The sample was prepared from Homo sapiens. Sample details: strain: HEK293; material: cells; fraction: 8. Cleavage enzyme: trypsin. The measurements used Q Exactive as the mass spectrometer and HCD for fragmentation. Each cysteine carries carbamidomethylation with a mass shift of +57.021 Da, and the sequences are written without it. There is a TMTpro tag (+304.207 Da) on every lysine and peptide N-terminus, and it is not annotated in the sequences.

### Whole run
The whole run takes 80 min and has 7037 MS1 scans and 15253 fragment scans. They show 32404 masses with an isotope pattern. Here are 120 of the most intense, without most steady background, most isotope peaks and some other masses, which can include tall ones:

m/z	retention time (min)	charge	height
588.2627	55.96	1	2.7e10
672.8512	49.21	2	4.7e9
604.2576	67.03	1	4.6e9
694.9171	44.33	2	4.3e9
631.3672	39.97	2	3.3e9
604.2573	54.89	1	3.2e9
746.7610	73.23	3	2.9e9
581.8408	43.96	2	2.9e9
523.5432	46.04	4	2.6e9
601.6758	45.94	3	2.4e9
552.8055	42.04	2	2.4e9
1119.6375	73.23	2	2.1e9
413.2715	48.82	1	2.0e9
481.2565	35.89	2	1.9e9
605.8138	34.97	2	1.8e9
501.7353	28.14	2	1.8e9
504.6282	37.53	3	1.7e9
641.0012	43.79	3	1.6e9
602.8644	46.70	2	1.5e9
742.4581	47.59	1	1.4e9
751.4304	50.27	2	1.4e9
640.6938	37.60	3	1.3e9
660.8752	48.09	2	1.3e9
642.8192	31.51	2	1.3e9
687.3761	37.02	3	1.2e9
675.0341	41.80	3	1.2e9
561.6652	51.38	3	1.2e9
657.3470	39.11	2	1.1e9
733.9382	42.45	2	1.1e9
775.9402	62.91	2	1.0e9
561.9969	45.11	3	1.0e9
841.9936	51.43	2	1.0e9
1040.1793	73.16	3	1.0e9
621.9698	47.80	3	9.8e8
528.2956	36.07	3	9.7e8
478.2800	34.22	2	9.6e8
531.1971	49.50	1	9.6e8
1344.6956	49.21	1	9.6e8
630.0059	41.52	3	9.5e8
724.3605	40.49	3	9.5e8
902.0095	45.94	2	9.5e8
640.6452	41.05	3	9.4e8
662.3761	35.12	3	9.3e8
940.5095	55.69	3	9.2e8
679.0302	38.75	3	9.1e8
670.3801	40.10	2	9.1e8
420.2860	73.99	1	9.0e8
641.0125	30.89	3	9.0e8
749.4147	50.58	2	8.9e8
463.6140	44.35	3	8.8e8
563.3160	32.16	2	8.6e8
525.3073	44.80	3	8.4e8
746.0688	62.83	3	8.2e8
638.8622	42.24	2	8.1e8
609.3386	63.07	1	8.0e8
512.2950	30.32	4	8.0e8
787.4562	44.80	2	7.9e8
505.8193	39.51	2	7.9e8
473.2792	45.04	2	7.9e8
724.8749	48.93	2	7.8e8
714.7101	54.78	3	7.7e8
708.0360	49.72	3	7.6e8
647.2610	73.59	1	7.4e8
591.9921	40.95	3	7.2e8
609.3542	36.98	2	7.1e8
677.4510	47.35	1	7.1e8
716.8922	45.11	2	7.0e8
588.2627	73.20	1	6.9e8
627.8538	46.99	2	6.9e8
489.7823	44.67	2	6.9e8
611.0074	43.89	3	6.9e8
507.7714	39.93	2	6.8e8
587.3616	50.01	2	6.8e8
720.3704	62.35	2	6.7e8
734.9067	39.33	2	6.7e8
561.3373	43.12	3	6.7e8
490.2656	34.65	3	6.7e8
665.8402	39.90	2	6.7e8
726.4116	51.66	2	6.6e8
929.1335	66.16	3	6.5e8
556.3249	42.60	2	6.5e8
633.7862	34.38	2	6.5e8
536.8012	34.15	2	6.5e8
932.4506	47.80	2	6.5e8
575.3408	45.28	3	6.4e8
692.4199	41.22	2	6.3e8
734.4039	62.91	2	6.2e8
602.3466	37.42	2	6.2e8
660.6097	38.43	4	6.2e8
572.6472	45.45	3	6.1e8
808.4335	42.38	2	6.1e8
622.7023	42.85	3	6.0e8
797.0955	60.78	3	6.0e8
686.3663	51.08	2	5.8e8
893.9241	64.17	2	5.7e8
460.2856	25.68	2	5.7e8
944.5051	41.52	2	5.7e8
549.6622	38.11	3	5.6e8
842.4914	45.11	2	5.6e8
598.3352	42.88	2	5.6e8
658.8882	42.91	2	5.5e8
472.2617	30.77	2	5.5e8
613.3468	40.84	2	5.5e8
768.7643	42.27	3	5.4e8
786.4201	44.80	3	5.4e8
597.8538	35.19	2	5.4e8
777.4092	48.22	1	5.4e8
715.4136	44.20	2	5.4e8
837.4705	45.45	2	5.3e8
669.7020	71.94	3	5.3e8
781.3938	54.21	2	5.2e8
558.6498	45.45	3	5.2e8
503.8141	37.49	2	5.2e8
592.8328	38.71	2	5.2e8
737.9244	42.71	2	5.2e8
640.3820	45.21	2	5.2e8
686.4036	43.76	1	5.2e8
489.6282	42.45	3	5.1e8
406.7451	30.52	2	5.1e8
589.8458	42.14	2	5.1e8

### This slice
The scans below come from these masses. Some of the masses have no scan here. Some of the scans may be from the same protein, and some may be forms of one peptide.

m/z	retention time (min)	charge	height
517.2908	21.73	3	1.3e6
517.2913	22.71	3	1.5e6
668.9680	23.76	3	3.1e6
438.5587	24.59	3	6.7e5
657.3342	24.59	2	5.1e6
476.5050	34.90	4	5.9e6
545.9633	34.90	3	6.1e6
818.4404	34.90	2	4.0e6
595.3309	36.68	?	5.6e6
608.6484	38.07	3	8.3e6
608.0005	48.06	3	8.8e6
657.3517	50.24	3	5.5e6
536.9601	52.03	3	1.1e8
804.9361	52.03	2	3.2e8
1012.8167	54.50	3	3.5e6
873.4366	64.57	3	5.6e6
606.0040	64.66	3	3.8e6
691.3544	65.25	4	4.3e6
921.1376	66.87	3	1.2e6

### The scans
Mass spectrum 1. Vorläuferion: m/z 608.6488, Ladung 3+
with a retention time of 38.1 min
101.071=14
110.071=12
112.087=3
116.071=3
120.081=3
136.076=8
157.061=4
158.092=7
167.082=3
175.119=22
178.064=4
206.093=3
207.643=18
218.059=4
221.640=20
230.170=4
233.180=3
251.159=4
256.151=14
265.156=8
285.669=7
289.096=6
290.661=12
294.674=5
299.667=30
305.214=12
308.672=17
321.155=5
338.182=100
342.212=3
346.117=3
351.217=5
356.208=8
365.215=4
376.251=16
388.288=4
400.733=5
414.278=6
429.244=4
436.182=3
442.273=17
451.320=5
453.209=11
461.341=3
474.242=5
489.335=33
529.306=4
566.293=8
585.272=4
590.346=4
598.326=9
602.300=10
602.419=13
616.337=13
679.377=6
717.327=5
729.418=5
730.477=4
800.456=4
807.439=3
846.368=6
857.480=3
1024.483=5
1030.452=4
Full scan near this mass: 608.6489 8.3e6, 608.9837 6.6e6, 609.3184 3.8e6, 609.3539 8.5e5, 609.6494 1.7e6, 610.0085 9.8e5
Top hit: HSSLAGCQIIN[Deamidated]YR - 99%
Protein: Clathrin heavy chain 1 (CLTC, Q00610)
Fragment annotation:
- 101.071: Q immonium
- 110.071: H immonium
- 112.087: R-NH3 immonium
- 136.076: Y immonium
- 158.092: y(1)-NH3
- 175.119: y(1)
- 218.059: int(GC)
- 221.640: b(1)++
- 256.151: b(2)-H2O++
- 265.156: b(2)++
- 289.096: int(CQ)
- 299.667: b(3)-H2O++
- 305.214: tag ion
- 308.672: b(3)++
- 321.155: y(2)-NH3
- 338.182: y(2)
- 346.117: int(GCQ)
- 356.208: b(4)-H2O++
- 365.215: b(4)++
- 400.733: b(5)++
- 414.278: a(1)
- 429.244: b(6)++
- 436.182: y(3)-NH3
- 442.273: b(1)
- 453.209: y(3)
- 529.306: b(2)
- 566.293: y(4)
- 598.326: b(3)-H2O
- 616.337: b(3)
- 679.377: y(5)
- 729.418: b(4)
- 800.456: b(5)
- 807.439: y(6)
- 857.480: b(6)
- 1024.483: y(8)

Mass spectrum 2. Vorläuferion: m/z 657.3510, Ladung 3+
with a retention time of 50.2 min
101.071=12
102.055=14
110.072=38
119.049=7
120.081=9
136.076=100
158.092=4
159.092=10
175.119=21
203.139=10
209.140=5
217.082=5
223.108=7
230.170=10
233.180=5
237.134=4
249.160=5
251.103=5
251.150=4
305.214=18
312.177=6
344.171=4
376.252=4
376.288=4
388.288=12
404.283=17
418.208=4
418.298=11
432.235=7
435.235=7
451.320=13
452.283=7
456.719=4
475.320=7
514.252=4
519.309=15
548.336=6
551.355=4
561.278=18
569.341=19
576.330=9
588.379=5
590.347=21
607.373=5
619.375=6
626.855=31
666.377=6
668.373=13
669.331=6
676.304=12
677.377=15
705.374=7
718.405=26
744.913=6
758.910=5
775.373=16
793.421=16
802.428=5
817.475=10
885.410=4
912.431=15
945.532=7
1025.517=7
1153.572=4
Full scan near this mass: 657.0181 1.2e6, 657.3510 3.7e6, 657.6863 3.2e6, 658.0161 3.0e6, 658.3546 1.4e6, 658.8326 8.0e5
Top hit: LGDQVQLHVDEAWR - 99%
Protein: Alanine--tRNA ligase, mitochondrial (AARS2, Q5JTZ9)
Fragment annotation:
- 101.071: Q immonium
- 102.055: E immonium
- 110.072: H immonium
- 158.092: y(1)-NH3
- 159.092: W immonium
- 175.119: y(1)
- 305.214: tag ion
- 344.171: y(2)-NH3
- 418.298: b(1)
- 432.235: y(3)
- 456.719: y(7)++
- 475.320: b(2)
- 561.278: y(4)
- 590.347: b(3)
- 676.304: y(5)
- 718.405: b(4)
- 775.373: y(6)
- 817.475: b(5)
- 912.431: y(7)
- 945.532: b(6)
- 1025.517: y(8)
- 1153.572: y(9)

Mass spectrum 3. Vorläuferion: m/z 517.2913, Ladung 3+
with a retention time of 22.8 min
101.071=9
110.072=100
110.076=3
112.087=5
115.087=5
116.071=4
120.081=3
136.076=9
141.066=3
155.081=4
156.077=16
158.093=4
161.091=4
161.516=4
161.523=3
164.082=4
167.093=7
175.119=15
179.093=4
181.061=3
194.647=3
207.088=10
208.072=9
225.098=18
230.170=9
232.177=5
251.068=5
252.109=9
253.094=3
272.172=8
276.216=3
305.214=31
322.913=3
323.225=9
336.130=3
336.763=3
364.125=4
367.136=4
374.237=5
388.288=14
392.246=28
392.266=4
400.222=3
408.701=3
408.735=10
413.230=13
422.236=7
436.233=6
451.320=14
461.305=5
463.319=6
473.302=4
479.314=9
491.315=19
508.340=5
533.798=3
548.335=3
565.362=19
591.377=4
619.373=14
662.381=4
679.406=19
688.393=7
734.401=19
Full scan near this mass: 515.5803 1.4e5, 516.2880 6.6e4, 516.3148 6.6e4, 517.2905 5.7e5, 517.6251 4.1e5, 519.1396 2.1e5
Top hit: SVQN[Deamidated]HNNK - 99%
Protein: Clathrin heavy chain 1 (CLTC, Q00610)
Fragment annotation:
- 101.071: Q immonium
- 110.072: H immonium
- 225.098: int(N[Deamidated]H-CO)
- 252.109: int(HN)
- 253.094: int(N[Deamidated]H)
- 305.214: tag ion
- 367.136: int(N[Deamidated]HN)
- 392.246: b(1)
- 400.222: y(4)-NH3++
- 408.735: y(4)++
- 436.233: b(5)++
- 451.320: y(1)
- 463.319: a(2)
- 473.302: b(2)-H2O
- 491.315: b(2)
- 548.335: y(2)-NH3
- 565.362: y(2)
- 591.377: a(3)
- 619.373: b(3)
- 662.381: y(3)-NH3
- 679.406: y(3)
- 734.401: b(4)

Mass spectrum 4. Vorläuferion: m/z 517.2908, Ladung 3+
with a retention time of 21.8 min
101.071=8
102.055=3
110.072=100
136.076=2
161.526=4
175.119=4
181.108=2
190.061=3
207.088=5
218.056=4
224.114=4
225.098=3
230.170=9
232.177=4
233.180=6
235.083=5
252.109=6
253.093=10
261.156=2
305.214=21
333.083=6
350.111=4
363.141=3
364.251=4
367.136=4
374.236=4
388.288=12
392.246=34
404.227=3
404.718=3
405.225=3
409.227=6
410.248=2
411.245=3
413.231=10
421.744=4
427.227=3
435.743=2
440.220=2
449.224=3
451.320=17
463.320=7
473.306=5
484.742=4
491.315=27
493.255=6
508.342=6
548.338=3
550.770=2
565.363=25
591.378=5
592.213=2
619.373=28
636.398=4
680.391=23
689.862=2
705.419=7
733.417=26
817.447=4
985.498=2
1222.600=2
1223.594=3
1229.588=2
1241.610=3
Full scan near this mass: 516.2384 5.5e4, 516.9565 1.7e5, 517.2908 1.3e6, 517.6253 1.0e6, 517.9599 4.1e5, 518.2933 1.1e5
Same precursor as scan 3. A modification may sit on another residue here, which would move the fragments between the two sites. The peaks in common include scan 3's b(1), b(2), b(3), y(1) and y(2).
Top hit: SVQNHN[Deamidated]NK - 99%
Protein: Clathrin heavy chain 1 (CLTC, Q00610)
Fragment annotation:
- 101.071: Q immonium
- 110.072: H immonium
- 224.114: int(NH-CO)
- 225.098: int(HN[Deamidated]-CO)
- 252.109: int(NH)
- 253.093: int(HN[Deamidated])
- 305.214: tag ion
- 364.251: a(1)
- 367.136: int(NHN[Deamidated])
- 392.246: b(1)
- 409.227: y(4)++
- 427.227: b(5)-NH3++
- 435.743: b(5)++
- 451.320: y(1)
- 463.320: a(2)
- 473.306: b(2)-H2O
- 484.742: b(6)-NH3++
- 491.315: b(2)
- 493.255: b(6)++
- 548.338: y(2)-NH3
- 565.363: y(2)
- 591.378: a(3)
- 619.373: b(3)
- 680.391: y(3)
- 705.419: a(4)
- 733.417: b(4)
- 817.447: y(4)
- 985.498: b(6)

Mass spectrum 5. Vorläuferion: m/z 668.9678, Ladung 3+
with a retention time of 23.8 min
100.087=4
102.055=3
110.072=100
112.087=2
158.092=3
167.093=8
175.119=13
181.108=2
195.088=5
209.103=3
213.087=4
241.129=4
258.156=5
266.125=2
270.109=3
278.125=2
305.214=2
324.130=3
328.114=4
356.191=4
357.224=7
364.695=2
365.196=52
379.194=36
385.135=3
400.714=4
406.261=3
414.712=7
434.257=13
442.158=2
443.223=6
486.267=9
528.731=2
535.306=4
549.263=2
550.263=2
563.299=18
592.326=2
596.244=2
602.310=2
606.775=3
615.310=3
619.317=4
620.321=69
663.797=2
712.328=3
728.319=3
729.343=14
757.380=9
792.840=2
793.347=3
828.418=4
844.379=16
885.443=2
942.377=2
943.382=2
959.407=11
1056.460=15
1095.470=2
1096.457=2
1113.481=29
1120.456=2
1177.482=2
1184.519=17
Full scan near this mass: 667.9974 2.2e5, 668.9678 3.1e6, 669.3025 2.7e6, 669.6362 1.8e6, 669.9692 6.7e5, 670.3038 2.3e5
Top hit: EEGHAGPDDNEEVM[Oxidation]R - 99%
Protein: General transcription factor IIE subunit 1 (GTF2E1, P29083)
Fragment annotation:
- 102.055: E immonium
- 110.072: H immonium
- 112.087: R-NH3 immonium
- 158.092: y(1)-NH3
- 167.093: int(GH-CO)
- 175.119: y(1)
- 181.108: int(HA-CO)
- 195.088: int(GH)
- 209.103: int(HA)
- 213.087: int(PD)
- 258.156: y(2)-CH4SO
- 266.125: int(GHA)
- 270.109: int(GPD)
- 305.214: tag ion
- 324.130: int(EGH)
- 328.114: int(PDD)
- 357.224: y(3)-CH4SO
- 379.194: b(4)++
- 385.135: int(GPDD)
- 406.261: a(1)
- 414.712: b(5)++
- 434.257: b(1)
- 442.158: int(PDDN)
- 443.223: b(6)++
- 486.267: y(4)-CH4SO
- 535.306: a(2)
- 549.263: b(8)++
- 550.263: y(4)
- 563.299: b(2)
- 592.326: a(3)
- 602.310: b(3)-H2O
- 606.775: b(9)++
- 615.310: y(5)-CH4SO
- 620.321: b(3)
- 663.797: b(10)++
- 728.319: b(11)++
- 757.380: b(4)
- 792.840: b(12)++
- 793.347: y(6)
- 828.418: b(5)
- 844.379: y(7)-CH4SO
- 885.443: b(6)
- 959.407: y(8)-CH4SO
- 1056.460: y(9)-CH4SO
- 1113.481: y(10)-CH4SO
- 1120.456: y(9)
- 1177.482: y(10)
- 1184.519: y(11)-CH4SO

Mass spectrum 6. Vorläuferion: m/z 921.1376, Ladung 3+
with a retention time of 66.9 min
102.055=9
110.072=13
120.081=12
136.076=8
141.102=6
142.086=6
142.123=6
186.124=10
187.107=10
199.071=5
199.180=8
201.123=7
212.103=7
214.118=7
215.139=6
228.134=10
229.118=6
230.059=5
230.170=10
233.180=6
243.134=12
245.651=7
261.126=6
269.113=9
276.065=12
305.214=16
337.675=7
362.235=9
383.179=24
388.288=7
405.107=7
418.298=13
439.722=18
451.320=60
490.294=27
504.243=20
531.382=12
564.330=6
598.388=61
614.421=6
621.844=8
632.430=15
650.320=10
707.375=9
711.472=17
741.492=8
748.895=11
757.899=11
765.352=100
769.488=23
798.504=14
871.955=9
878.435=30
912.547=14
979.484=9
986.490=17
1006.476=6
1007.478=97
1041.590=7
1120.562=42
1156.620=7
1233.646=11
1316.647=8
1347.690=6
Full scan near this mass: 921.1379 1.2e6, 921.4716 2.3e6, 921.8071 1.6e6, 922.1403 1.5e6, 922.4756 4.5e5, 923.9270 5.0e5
Top hit: GQCDLELINVCNENSLFK - 90%
Protein: Clathrin heavy chain 1 (CLTC, Q00610)
Fragment annotation:
- 102.055: E immonium
- 120.081: F immonium
- 186.124: int(NV-CO)
- 201.123: int(SL)
- 214.118: int(NV)
- 215.139: int(LE-CO)
- 228.134: int(IN)
- 229.118: int(DL)
- 243.134: int(LE)
- 276.065: int(CD)
- 305.214: tag ion
- 362.235: b(1)
- 451.320: y(1)
- 490.294: b(2)
- 598.388: y(2)
- 650.320: b(3)
- 711.472: y(3)
- 765.352: b(4)
- 798.504: y(4)
- 878.435: b(5)
- 912.547: y(5)
- 979.484: a(6)
- 1007.478: b(6)
- 1041.590: y(6)
- 1120.562: b(7)
- 1233.646: b(8)
- 1347.690: b(9)

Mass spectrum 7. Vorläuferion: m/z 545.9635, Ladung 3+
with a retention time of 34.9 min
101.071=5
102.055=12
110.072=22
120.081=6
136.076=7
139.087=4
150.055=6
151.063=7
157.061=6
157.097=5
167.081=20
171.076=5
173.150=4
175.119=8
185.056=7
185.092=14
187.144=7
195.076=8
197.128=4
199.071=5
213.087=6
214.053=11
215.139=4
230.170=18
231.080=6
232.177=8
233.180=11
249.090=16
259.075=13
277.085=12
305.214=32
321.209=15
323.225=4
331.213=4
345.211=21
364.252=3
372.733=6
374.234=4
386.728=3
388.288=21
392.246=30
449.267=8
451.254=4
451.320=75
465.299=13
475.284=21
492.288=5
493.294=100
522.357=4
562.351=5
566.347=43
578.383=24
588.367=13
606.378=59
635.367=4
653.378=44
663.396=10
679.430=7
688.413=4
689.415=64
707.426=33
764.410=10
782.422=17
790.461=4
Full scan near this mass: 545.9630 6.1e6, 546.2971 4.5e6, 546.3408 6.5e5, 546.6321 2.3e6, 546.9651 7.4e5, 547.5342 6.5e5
Top hit: STLTM[Oxidation]ESDK - 99%
Protein: Clathrin heavy chain 1 (CLTC, Q00610) (or a close relative)
Fragment annotation:
- 102.055: E immonium
- 187.144: int(TL-CO)
- 197.128: int(TL-H2O)
- 215.139: int(TL)
- 231.080: int(TM[Oxidation]-H2O)
- 249.090: int(TM[Oxidation])
- 259.075: int(M[Oxidation]E-H2O)
- 277.085: int(M[Oxidation]E)
- 305.214: tag ion
- 364.252: a(1)
- 392.246: b(1)
- 451.320: y(1)
- 465.299: a(2)
- 475.284: b(2)-H2O
- 493.294: b(2)
- 566.347: y(2)
- 578.383: a(3)
- 588.367: b(3)-H2O
- 606.378: b(3)
- 635.367: y(3)-H2O
- 653.378: y(3)
- 679.430: a(4)
- 689.415: b(4)-H2O
- 707.426: b(4)
- 764.410: y(4)-H2O
- 782.422: y(4)
- 790.461: b(5)-CH4SO

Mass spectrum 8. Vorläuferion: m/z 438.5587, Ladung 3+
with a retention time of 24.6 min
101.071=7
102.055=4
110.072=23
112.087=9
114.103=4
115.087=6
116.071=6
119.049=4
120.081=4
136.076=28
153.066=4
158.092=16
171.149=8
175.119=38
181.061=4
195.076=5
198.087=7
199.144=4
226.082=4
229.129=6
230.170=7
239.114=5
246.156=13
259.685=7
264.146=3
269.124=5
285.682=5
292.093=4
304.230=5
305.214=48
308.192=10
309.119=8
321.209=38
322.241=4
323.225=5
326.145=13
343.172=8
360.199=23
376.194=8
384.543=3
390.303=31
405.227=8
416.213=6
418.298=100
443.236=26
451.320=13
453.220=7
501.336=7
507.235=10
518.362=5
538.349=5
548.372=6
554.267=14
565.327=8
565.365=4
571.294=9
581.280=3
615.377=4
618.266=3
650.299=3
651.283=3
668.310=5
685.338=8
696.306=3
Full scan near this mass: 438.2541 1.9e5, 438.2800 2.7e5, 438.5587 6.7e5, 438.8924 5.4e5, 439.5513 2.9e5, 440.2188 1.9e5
Top hit: LM[Oxidation]NQM[Oxidation]NAR - 99%
Protein: Hydroxysteroid dehydrogenase-like protein 2 (HSDL2, Q6YN16)
Fragment annotation:
- 101.071: Q immonium
- 112.087: R-NH3 immonium
- 158.092: y(1)-NH3
- 175.119: y(1)
- 229.129: y(2)-NH3
- 246.156: y(2)
- 305.214: tag ion
- 343.172: y(3)-NH3
- 360.199: y(3)
- 390.303: a(1)
- 418.298: b(1)
- 443.236: y(4)-CH4SO
- 501.336: b(2)-CH4SO
- 507.235: y(4)
- 571.294: y(5)-CH4SO
- 615.377: b(3)-CH4SO
- 618.266: y(5)-NH3
- 685.338: y(6)-CH4SO

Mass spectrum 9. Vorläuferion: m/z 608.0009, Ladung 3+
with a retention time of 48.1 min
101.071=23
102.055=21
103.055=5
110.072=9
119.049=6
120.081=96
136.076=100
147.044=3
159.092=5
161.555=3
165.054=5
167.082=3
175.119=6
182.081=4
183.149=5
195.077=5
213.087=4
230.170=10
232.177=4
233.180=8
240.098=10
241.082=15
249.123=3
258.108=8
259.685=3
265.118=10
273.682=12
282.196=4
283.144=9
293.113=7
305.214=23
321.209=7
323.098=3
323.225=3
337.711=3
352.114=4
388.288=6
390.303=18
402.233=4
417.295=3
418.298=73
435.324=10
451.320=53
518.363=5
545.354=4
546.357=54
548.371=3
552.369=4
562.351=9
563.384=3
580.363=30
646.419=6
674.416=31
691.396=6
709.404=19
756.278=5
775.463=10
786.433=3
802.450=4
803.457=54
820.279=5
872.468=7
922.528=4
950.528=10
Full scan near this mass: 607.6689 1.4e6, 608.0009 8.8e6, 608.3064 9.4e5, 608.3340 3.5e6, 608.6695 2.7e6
Top hit: LQQEFYEEK - 99%
Protein: B-cell CLL/lymphoma 9 protein (BCL9, O00512)
Fragment annotation:
- 101.071: Q immonium
- 102.055: E immonium
- 120.081: F immonium
- 136.076: Y immonium
- 240.098: int(QE-H2O)
- 258.108: int(QE)
- 265.118: int(YE-CO)
- 293.113: int(YE)
- 305.214: tag ion
- 390.303: a(1)
- 418.298: b(1)
- 451.320: y(1)
- 518.363: a(2)
- 546.357: b(2)
- 562.351: y(2)-H2O
- 580.363: y(2)
- 646.419: a(3)
- 674.416: b(3)
- 691.396: y(3)-H2O
- 709.404: y(3)
- 775.463: a(4)
- 786.433: b(4)-NH3
- 803.457: b(4)
- 872.468: y(4)
- 922.528: a(5)
- 950.528: b(5)

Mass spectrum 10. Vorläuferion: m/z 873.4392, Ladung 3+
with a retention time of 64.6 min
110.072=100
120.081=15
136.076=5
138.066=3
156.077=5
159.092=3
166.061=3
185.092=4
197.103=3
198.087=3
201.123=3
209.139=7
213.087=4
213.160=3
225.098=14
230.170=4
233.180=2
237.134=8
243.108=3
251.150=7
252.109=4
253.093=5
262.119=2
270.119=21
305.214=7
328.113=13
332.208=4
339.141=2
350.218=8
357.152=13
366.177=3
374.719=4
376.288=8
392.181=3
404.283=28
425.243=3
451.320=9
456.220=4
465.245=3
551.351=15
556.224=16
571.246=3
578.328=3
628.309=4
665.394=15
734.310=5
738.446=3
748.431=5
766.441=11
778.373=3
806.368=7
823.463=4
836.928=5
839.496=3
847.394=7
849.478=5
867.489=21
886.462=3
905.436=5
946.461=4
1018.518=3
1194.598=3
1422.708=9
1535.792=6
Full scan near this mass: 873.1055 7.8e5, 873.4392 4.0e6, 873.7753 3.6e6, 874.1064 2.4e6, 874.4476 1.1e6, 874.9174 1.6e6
Top hit: VFNTTPDDLDLHVIYDVSHN - 99%
Protein: RNA-splicing ligase RtcB homolog (RTCB, Q9Y3I0)
Fragment annotation:
- 110.072: H immonium
- 120.081: F immonium
- 136.076: Y immonium
- 185.092: int(PD-CO)
- 197.103: int(SH-CO)
- 209.139: int(HV-CO)
- 213.087: int(PD)
- 213.160: int(VI)
- 225.098: int(SH)
- 237.134: int(HV)
- 251.150: int(LH)
- 252.109: y(2)-H2O
- 253.093: y(2)-NH3
- 262.119: int(FN)
- 270.119: y(2)
- 305.214: tag ion
- 328.113: int(PDD)
- 339.141: y(3)-H2O
- 350.218: int(LHV)
- 357.152: y(3)
- 366.177: int(DLH)
- 376.288: a(1)
- 392.181: int(IYD)
- 404.283: b(1)
- 456.220: y(4)
- 465.245: int(DLHV)
- 551.351: b(2)
- 556.224: int(PDDLD)
- 571.246: y(5)
- 665.394: b(3)
- 734.310: y(6)
- 738.446: a(4)
- 748.431: b(4)-H2O
- 766.441: b(4)
- 836.928: b(12)++
- 839.496: a(5)
- 847.394: y(7)
- 849.478: b(5)-H2O
- 867.489: b(5)
- 886.462: b(13)++
- 946.461: y(8)
- 1194.598: b(8)
- 1422.708: b(10)
- 1535.792: b(11)

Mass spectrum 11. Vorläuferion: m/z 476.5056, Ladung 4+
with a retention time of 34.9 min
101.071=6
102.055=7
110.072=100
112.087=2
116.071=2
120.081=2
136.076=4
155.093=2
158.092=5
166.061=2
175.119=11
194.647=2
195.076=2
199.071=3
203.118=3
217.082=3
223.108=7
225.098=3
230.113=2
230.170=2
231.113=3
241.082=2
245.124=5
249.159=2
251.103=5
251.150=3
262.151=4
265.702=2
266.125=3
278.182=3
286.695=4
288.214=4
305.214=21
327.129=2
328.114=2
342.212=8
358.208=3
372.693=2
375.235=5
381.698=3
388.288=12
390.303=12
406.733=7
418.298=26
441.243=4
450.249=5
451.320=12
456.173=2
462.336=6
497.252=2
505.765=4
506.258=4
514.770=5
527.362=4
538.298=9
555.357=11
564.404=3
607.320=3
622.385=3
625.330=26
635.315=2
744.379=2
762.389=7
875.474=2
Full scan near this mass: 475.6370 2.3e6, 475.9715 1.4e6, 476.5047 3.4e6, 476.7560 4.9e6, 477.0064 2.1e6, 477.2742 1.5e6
Top hit: IHQESELHSYLSR - 99%
Protein: E3 ubiquitin-protein ligase CHIP (STUB1, Q9UNE7)
Fragment annotation:
- 101.071: Q immonium
- 102.055: E immonium
- 110.072: H immonium
- 112.087: R-NH3 immonium
- 136.076: Y immonium
- 158.092: y(1)-NH3
- 175.119: y(1)
- 199.071: int(ES-H2O)
- 217.082: int(ES)
- 223.108: int(SY-CO)
- 225.098: int(HS)
- 245.124: y(2)-NH3
- 251.103: int(SY)
- 251.150: int(LH)
- 262.151: y(2)
- 266.125: int(HQ)
- 278.182: b(2)++
- 305.214: tag ion
- 342.212: b(3)++
- 358.208: y(3)-NH3
- 372.693: y(6)-H2O++
- 375.235: y(3)
- 381.698: y(6)++
- 390.303: a(1)
- 406.733: b(4)++
- 418.298: b(1)
- 441.243: b(5)-H2O++
- 450.249: b(5)++
- 505.765: b(6)-H2O++
- 506.258: b(6)-NH3++
- 514.770: b(6)++
- 527.362: a(2)
- 538.298: y(4)
- 555.357: b(2)
- 607.320: y(5)-H2O
- 625.330: y(5)
- 744.379: y(6)-H2O
- 762.389: y(6)
- 875.474: y(7)

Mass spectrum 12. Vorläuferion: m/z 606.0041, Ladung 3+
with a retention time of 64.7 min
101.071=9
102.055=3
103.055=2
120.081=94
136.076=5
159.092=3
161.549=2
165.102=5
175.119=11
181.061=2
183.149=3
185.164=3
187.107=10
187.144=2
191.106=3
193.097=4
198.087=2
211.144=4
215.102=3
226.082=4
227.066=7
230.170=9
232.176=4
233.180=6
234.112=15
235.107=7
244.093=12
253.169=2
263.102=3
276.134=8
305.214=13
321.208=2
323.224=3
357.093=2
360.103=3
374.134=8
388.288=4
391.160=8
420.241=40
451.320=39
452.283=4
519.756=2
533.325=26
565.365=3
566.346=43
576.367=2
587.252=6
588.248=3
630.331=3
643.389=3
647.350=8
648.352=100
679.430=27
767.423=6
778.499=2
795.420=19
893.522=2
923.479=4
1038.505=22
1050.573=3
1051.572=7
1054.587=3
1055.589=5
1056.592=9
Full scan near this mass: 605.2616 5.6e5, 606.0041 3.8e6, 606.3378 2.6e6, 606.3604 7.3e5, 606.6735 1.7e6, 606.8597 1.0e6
Top hit: N[Deamidated]LDFQDVLDK - 99%
Protein: RNA-splicing ligase RtcB homolog (RTCB, Q9Y3I0)
Fragment annotation:
- 101.071: Q immonium
- 120.081: F immonium
- 187.107: int(DV-CO)
- 215.102: int(DV)
- 235.107: int(DF-CO)
- 244.093: int(QD)
- 263.102: int(DF)
- 276.134: int(FQ)
- 305.214: tag ion
- 391.160: int(DFQ)
- 420.241: b(1)
- 451.320: y(1)
- 533.325: b(2)
- 566.346: y(2)
- 648.352: b(3)
- 679.430: y(3)
- 767.423: a(4)
- 778.499: y(4)
- 795.420: b(4)
- 893.522: y(5)
- 923.479: b(5)
- 1038.505: b(6)

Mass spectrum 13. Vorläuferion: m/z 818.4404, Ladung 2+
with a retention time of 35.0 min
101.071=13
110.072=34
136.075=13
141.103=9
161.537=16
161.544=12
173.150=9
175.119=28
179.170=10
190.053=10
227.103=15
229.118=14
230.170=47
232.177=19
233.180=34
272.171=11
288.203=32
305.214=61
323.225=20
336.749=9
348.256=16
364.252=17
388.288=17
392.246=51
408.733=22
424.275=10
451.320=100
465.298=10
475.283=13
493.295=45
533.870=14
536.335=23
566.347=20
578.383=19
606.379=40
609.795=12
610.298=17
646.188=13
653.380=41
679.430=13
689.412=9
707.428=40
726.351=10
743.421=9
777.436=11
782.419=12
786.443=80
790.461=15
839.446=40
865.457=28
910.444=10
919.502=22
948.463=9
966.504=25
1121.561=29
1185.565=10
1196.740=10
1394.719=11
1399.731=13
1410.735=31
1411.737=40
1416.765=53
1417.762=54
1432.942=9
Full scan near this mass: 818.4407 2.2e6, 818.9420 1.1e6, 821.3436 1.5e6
Same neutral mass as scan 7, in a different charge state and at about the same time. Recurring here: scan 7's b(1), b(2), b(3), b(4), y(1), y(2), y(3) and y(4).
Top hit: STLTM[Oxidation]ESDK - 99%
Protein: Clathrin heavy chain 1 (CLTC, Q00610) (or a close relative)
Fragment annotation:
- 305.214: tag ion
- 364.252: a(1)
- 392.246: b(1)
- 451.320: y(1)
- 465.298: a(2)
- 475.283: b(2)-H2O
- 493.295: b(2)
- 566.347: y(2)
- 578.383: a(3)
- 606.379: b(3)
- 653.380: y(3)
- 679.430: a(4)
- 689.412: b(4)-H2O
- 707.428: b(4)
- 782.419: y(4)
- 786.443: p-CH4SO++
- 790.461: b(5)-CH4SO
- 865.457: y(5)-CH4SO
- 919.502: b(6)-CH4SO
- 966.504: y(6)-CH4SO
- 1121.561: b(8)-CH4SO
- 1185.565: b(8)

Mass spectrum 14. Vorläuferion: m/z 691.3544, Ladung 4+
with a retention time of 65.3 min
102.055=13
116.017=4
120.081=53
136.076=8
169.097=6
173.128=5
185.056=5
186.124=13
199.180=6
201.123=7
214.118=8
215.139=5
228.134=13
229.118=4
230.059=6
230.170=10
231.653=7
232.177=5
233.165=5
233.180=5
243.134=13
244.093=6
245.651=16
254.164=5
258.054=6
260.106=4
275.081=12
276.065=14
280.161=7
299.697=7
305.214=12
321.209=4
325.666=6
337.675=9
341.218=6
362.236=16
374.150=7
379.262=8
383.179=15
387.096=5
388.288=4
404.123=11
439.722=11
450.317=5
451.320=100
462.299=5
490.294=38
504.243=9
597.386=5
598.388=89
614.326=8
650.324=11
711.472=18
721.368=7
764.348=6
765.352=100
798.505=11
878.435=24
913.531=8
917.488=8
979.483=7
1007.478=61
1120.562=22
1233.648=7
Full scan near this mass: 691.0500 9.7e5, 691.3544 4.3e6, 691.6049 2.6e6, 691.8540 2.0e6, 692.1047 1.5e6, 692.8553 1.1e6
Against scan 6, the neutral mass is about 1.00 Da heavier. Recurring here: scan 6's b(5), b(6), b(7), b(8), y(1), y(2), y(3) and y(4). Shifted by that mass: scan 6's y(5) to 913.531.
Top hit: GQCDLELINVCNEN[Deamidated]SLFK - 80%; else GQCDLELINVCN[Deamidated]ENSLFK - 10%; else GQCDLELIN[Deamidated]VCNENSLFK - 5%
These differ only in where the modification sits.
Protein: Clathrin heavy chain 1 (CLTC, Q00610)
Fragment annotation (first sequence):
- 102.055: E immonium
- 120.081: F immonium
- 173.128: int(SL-CO)
- 186.124: int(NV-CO)
- 201.123: int(SL)
- 214.118: int(NV)
- 215.139: int(LE-CO)
- 228.134: int(IN)
- 229.118: int(DL)
- 243.134: int(LE)
- 244.093: int(NE)
- 260.106: int(VC)
- 275.081: int(CN)
- 276.065: int(CD)
- 299.697: y(2)++
- 305.214: tag ion
- 341.218: int(LIN)
- 362.236: b(1)
- 374.150: int(NVC)
- 404.123: int(QCD)
- 451.320: y(1)
- 462.299: a(2)
- 490.294: b(2)
- 598.388: y(2)
- 650.324: b(3)
- 711.472: y(3)
- 765.352: b(4)
- 798.505: y(4)
- 878.435: b(5)
- 913.531: y(5)
- 979.483: a(6)
- 1007.478: b(6)
- 1120.562: b(7)
- 1233.648: b(8)

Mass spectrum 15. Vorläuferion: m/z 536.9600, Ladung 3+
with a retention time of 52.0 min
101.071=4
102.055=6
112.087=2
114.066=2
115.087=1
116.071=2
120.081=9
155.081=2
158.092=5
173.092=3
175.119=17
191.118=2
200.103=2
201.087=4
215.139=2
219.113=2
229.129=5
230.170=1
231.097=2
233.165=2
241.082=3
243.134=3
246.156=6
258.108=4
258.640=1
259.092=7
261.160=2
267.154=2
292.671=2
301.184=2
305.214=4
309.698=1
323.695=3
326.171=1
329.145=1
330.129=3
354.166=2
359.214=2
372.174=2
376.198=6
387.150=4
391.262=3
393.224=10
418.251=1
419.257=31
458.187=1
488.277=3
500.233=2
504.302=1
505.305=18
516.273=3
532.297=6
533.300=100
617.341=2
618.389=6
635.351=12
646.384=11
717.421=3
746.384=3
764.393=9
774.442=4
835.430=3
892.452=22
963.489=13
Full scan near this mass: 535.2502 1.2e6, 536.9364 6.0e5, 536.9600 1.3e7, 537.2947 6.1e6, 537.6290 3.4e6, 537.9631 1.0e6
Top hit: NNLAGAEELFAR - 99%
Protein: Clathrin heavy chain 1 (CLTC, Q00610)
Fragment annotation:
- 102.055: E immonium
- 112.087: R-NH3 immonium
- 120.081: F immonium
- 158.092: y(1)-NH3
- 173.092: int(AE-CO)
- 175.119: y(1)
- 191.118: int(FA-CO)
- 200.103: int(AGA)
- 201.087: int(AE)
- 215.139: int(EL-CO)
- 219.113: int(FA)
- 229.129: y(2)-NH3
- 231.097: int(EE-CO)
- 233.165: int(LF-CO)
- 241.082: int(EE-H2O)
- 243.134: int(EL)
- 246.156: y(2)
- 258.108: int(GAE)
- 259.092: int(EE)
- 261.160: int(LF)
- 305.214: tag ion
- 329.145: int(AGAE)
- 330.129: int(AEE)
- 354.166: int(EEL-H2O)
- 372.174: int(EEL)
- 376.198: y(3)-NH3
- 387.150: int(GAEE)
- 391.262: a(1)
- 393.224: y(3)
- 419.257: b(1)
- 505.305: a(2)
- 516.273: b(2)-NH3
- 533.300: b(2)
- 617.341: y(5)-H2O
- 618.389: a(3)
- 635.351: y(5)
- 646.384: b(3)
- 717.421: b(4)
- 746.384: y(6)-H2O
- 764.393: y(6)
- 774.442: b(5)
- 835.430: y(7)
- 892.452: y(8)
- 963.489: y(9)

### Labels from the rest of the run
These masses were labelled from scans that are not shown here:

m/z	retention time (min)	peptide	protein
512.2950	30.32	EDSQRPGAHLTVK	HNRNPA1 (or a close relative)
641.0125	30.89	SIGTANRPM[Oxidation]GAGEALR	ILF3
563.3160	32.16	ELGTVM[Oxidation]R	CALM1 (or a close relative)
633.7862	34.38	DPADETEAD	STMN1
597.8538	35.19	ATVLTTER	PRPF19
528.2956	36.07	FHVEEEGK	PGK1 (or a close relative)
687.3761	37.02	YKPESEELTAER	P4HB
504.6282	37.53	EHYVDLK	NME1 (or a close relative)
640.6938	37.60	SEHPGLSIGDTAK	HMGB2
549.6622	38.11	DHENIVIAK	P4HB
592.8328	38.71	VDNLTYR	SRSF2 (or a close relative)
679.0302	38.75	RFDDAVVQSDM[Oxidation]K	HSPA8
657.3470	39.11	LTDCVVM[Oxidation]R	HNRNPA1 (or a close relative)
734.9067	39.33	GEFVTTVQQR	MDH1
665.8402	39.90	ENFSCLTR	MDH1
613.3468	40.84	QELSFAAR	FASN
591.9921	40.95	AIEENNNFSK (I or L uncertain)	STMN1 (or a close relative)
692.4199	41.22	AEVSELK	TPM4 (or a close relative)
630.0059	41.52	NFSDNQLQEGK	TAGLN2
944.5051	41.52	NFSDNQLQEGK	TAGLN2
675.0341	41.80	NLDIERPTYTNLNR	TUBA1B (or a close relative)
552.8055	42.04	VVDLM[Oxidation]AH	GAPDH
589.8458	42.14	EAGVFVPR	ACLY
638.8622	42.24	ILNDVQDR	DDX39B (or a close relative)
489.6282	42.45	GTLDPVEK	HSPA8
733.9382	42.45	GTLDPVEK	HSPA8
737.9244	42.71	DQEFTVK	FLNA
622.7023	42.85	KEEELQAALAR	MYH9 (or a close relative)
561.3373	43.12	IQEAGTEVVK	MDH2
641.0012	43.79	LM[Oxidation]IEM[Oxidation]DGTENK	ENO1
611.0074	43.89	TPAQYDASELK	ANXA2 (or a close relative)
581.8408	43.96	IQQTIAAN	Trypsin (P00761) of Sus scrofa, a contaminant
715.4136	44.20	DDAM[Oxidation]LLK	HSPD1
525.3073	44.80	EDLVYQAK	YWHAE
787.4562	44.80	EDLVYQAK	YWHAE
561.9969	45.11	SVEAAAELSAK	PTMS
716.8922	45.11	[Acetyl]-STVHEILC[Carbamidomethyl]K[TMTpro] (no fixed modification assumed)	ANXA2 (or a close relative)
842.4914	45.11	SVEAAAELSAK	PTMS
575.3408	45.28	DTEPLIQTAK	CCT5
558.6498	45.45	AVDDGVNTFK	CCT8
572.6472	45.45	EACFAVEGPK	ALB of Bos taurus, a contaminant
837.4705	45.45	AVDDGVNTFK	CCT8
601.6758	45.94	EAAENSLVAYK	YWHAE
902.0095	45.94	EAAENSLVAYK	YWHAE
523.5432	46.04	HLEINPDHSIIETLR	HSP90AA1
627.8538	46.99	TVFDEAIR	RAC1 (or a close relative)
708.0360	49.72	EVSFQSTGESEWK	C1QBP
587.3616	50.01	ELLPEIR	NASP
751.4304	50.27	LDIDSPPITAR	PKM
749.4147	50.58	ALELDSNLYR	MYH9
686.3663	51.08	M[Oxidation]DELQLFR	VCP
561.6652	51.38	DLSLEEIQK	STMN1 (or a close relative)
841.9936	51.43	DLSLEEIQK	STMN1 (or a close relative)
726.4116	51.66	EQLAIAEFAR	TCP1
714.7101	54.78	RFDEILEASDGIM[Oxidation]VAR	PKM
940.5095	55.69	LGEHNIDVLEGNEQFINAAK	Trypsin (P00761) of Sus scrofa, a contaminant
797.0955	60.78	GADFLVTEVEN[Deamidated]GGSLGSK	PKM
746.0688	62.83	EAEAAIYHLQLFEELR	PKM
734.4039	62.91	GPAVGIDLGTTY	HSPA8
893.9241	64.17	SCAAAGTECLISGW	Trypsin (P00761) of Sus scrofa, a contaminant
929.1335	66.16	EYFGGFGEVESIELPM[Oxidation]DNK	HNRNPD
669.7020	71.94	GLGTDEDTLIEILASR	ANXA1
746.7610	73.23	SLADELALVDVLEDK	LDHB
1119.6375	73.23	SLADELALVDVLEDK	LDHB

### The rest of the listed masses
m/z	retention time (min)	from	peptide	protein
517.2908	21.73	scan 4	SVQNHN[Deamidated]NK	CLTC
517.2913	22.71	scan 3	SVQN[Deamidated]HNNK	CLTC
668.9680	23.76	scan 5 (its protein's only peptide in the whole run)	EEGHAGPDDNEEVM[Oxidation]R	GTF2E1 (rests on one peptide)
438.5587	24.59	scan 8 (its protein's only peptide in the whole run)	LM[Oxidation]NQM[Oxidation]NAR	HSDL2 (rests on one peptide)
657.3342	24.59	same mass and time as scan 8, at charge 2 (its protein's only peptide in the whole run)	LM[Oxidation]NQM[Oxidation]NAR	HSDL2 (rests on one peptide)
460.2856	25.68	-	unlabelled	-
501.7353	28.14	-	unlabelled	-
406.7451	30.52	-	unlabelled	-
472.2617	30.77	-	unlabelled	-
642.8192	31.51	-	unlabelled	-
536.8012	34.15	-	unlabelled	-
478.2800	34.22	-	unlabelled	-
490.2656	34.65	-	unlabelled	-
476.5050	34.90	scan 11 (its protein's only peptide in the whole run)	IHQESELHSYLSR	STUB1 (rests on one peptide)
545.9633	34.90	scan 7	STLTM[Oxidation]ESDK	CLTC (or a close relative)
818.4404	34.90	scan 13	STLTM[Oxidation]ESDK	CLTC (or a close relative)
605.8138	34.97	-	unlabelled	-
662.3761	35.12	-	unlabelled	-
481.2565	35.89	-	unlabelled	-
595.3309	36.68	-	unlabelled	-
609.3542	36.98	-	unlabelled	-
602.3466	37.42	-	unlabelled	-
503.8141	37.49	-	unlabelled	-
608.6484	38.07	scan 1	HSSLAGCQIIN[Deamidated]YR	CLTC
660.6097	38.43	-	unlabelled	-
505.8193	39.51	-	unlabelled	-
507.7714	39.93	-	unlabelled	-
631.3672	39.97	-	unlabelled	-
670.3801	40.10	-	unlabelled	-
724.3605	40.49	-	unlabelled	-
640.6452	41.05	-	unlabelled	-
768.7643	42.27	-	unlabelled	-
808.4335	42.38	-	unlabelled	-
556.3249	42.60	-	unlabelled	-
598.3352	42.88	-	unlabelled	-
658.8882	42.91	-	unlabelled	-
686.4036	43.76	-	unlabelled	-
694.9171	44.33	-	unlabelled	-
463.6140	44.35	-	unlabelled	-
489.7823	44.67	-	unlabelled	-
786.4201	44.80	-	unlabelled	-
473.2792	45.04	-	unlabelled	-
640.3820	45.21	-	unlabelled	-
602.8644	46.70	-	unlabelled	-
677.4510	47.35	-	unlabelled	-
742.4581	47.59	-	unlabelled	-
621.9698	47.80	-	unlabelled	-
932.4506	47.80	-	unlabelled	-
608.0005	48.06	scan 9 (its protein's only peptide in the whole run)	LQQEFYEEK	BCL9 (rests on one peptide)
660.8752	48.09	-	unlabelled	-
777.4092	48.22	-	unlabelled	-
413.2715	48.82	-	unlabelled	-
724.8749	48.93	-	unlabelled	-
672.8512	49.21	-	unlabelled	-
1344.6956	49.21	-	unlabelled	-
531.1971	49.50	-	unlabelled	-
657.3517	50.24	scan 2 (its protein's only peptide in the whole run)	LGDQVQLHVDEAWR	AARS2 (rests on one peptide)
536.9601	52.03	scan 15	NNLAGAEELFAR	CLTC
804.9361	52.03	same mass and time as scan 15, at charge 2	NNLAGAEELFAR	CLTC
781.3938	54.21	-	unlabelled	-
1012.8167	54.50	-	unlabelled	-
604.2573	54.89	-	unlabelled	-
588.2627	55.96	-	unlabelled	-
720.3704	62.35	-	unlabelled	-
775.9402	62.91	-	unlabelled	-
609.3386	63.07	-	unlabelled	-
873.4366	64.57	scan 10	VFNTTPDDLDLHVIYDVSHN	RTCB
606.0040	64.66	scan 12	N[Deamidated]LDFQDVLDK	RTCB
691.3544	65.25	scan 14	GQCDLELINVCNEN[Deamidated]SLFK (site uncertain)	CLTC
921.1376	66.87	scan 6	GQCDLELINVCNENSLFK	CLTC
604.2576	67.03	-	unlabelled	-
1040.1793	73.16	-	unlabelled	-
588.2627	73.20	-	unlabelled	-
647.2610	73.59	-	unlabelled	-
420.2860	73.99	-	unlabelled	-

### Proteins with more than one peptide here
- Scans 1, 3, 4, 6, 7, 13, 14 and 15: 5 peptides of Clathrin heavy chain 1 (CLTC, Q00610). These scans cover residues 28-36, 145-157, 355-366, 924-941 and 1454-1461 of its 1675 residues. 1 of the peptides could also come from a close relative.
- Scans 10 and 12: 2 peptides of RNA-splicing ligase RtcB homolog (RTCB, Q9Y3I0). These scans cover residues 335-354 and 442-451 of its 505 residues.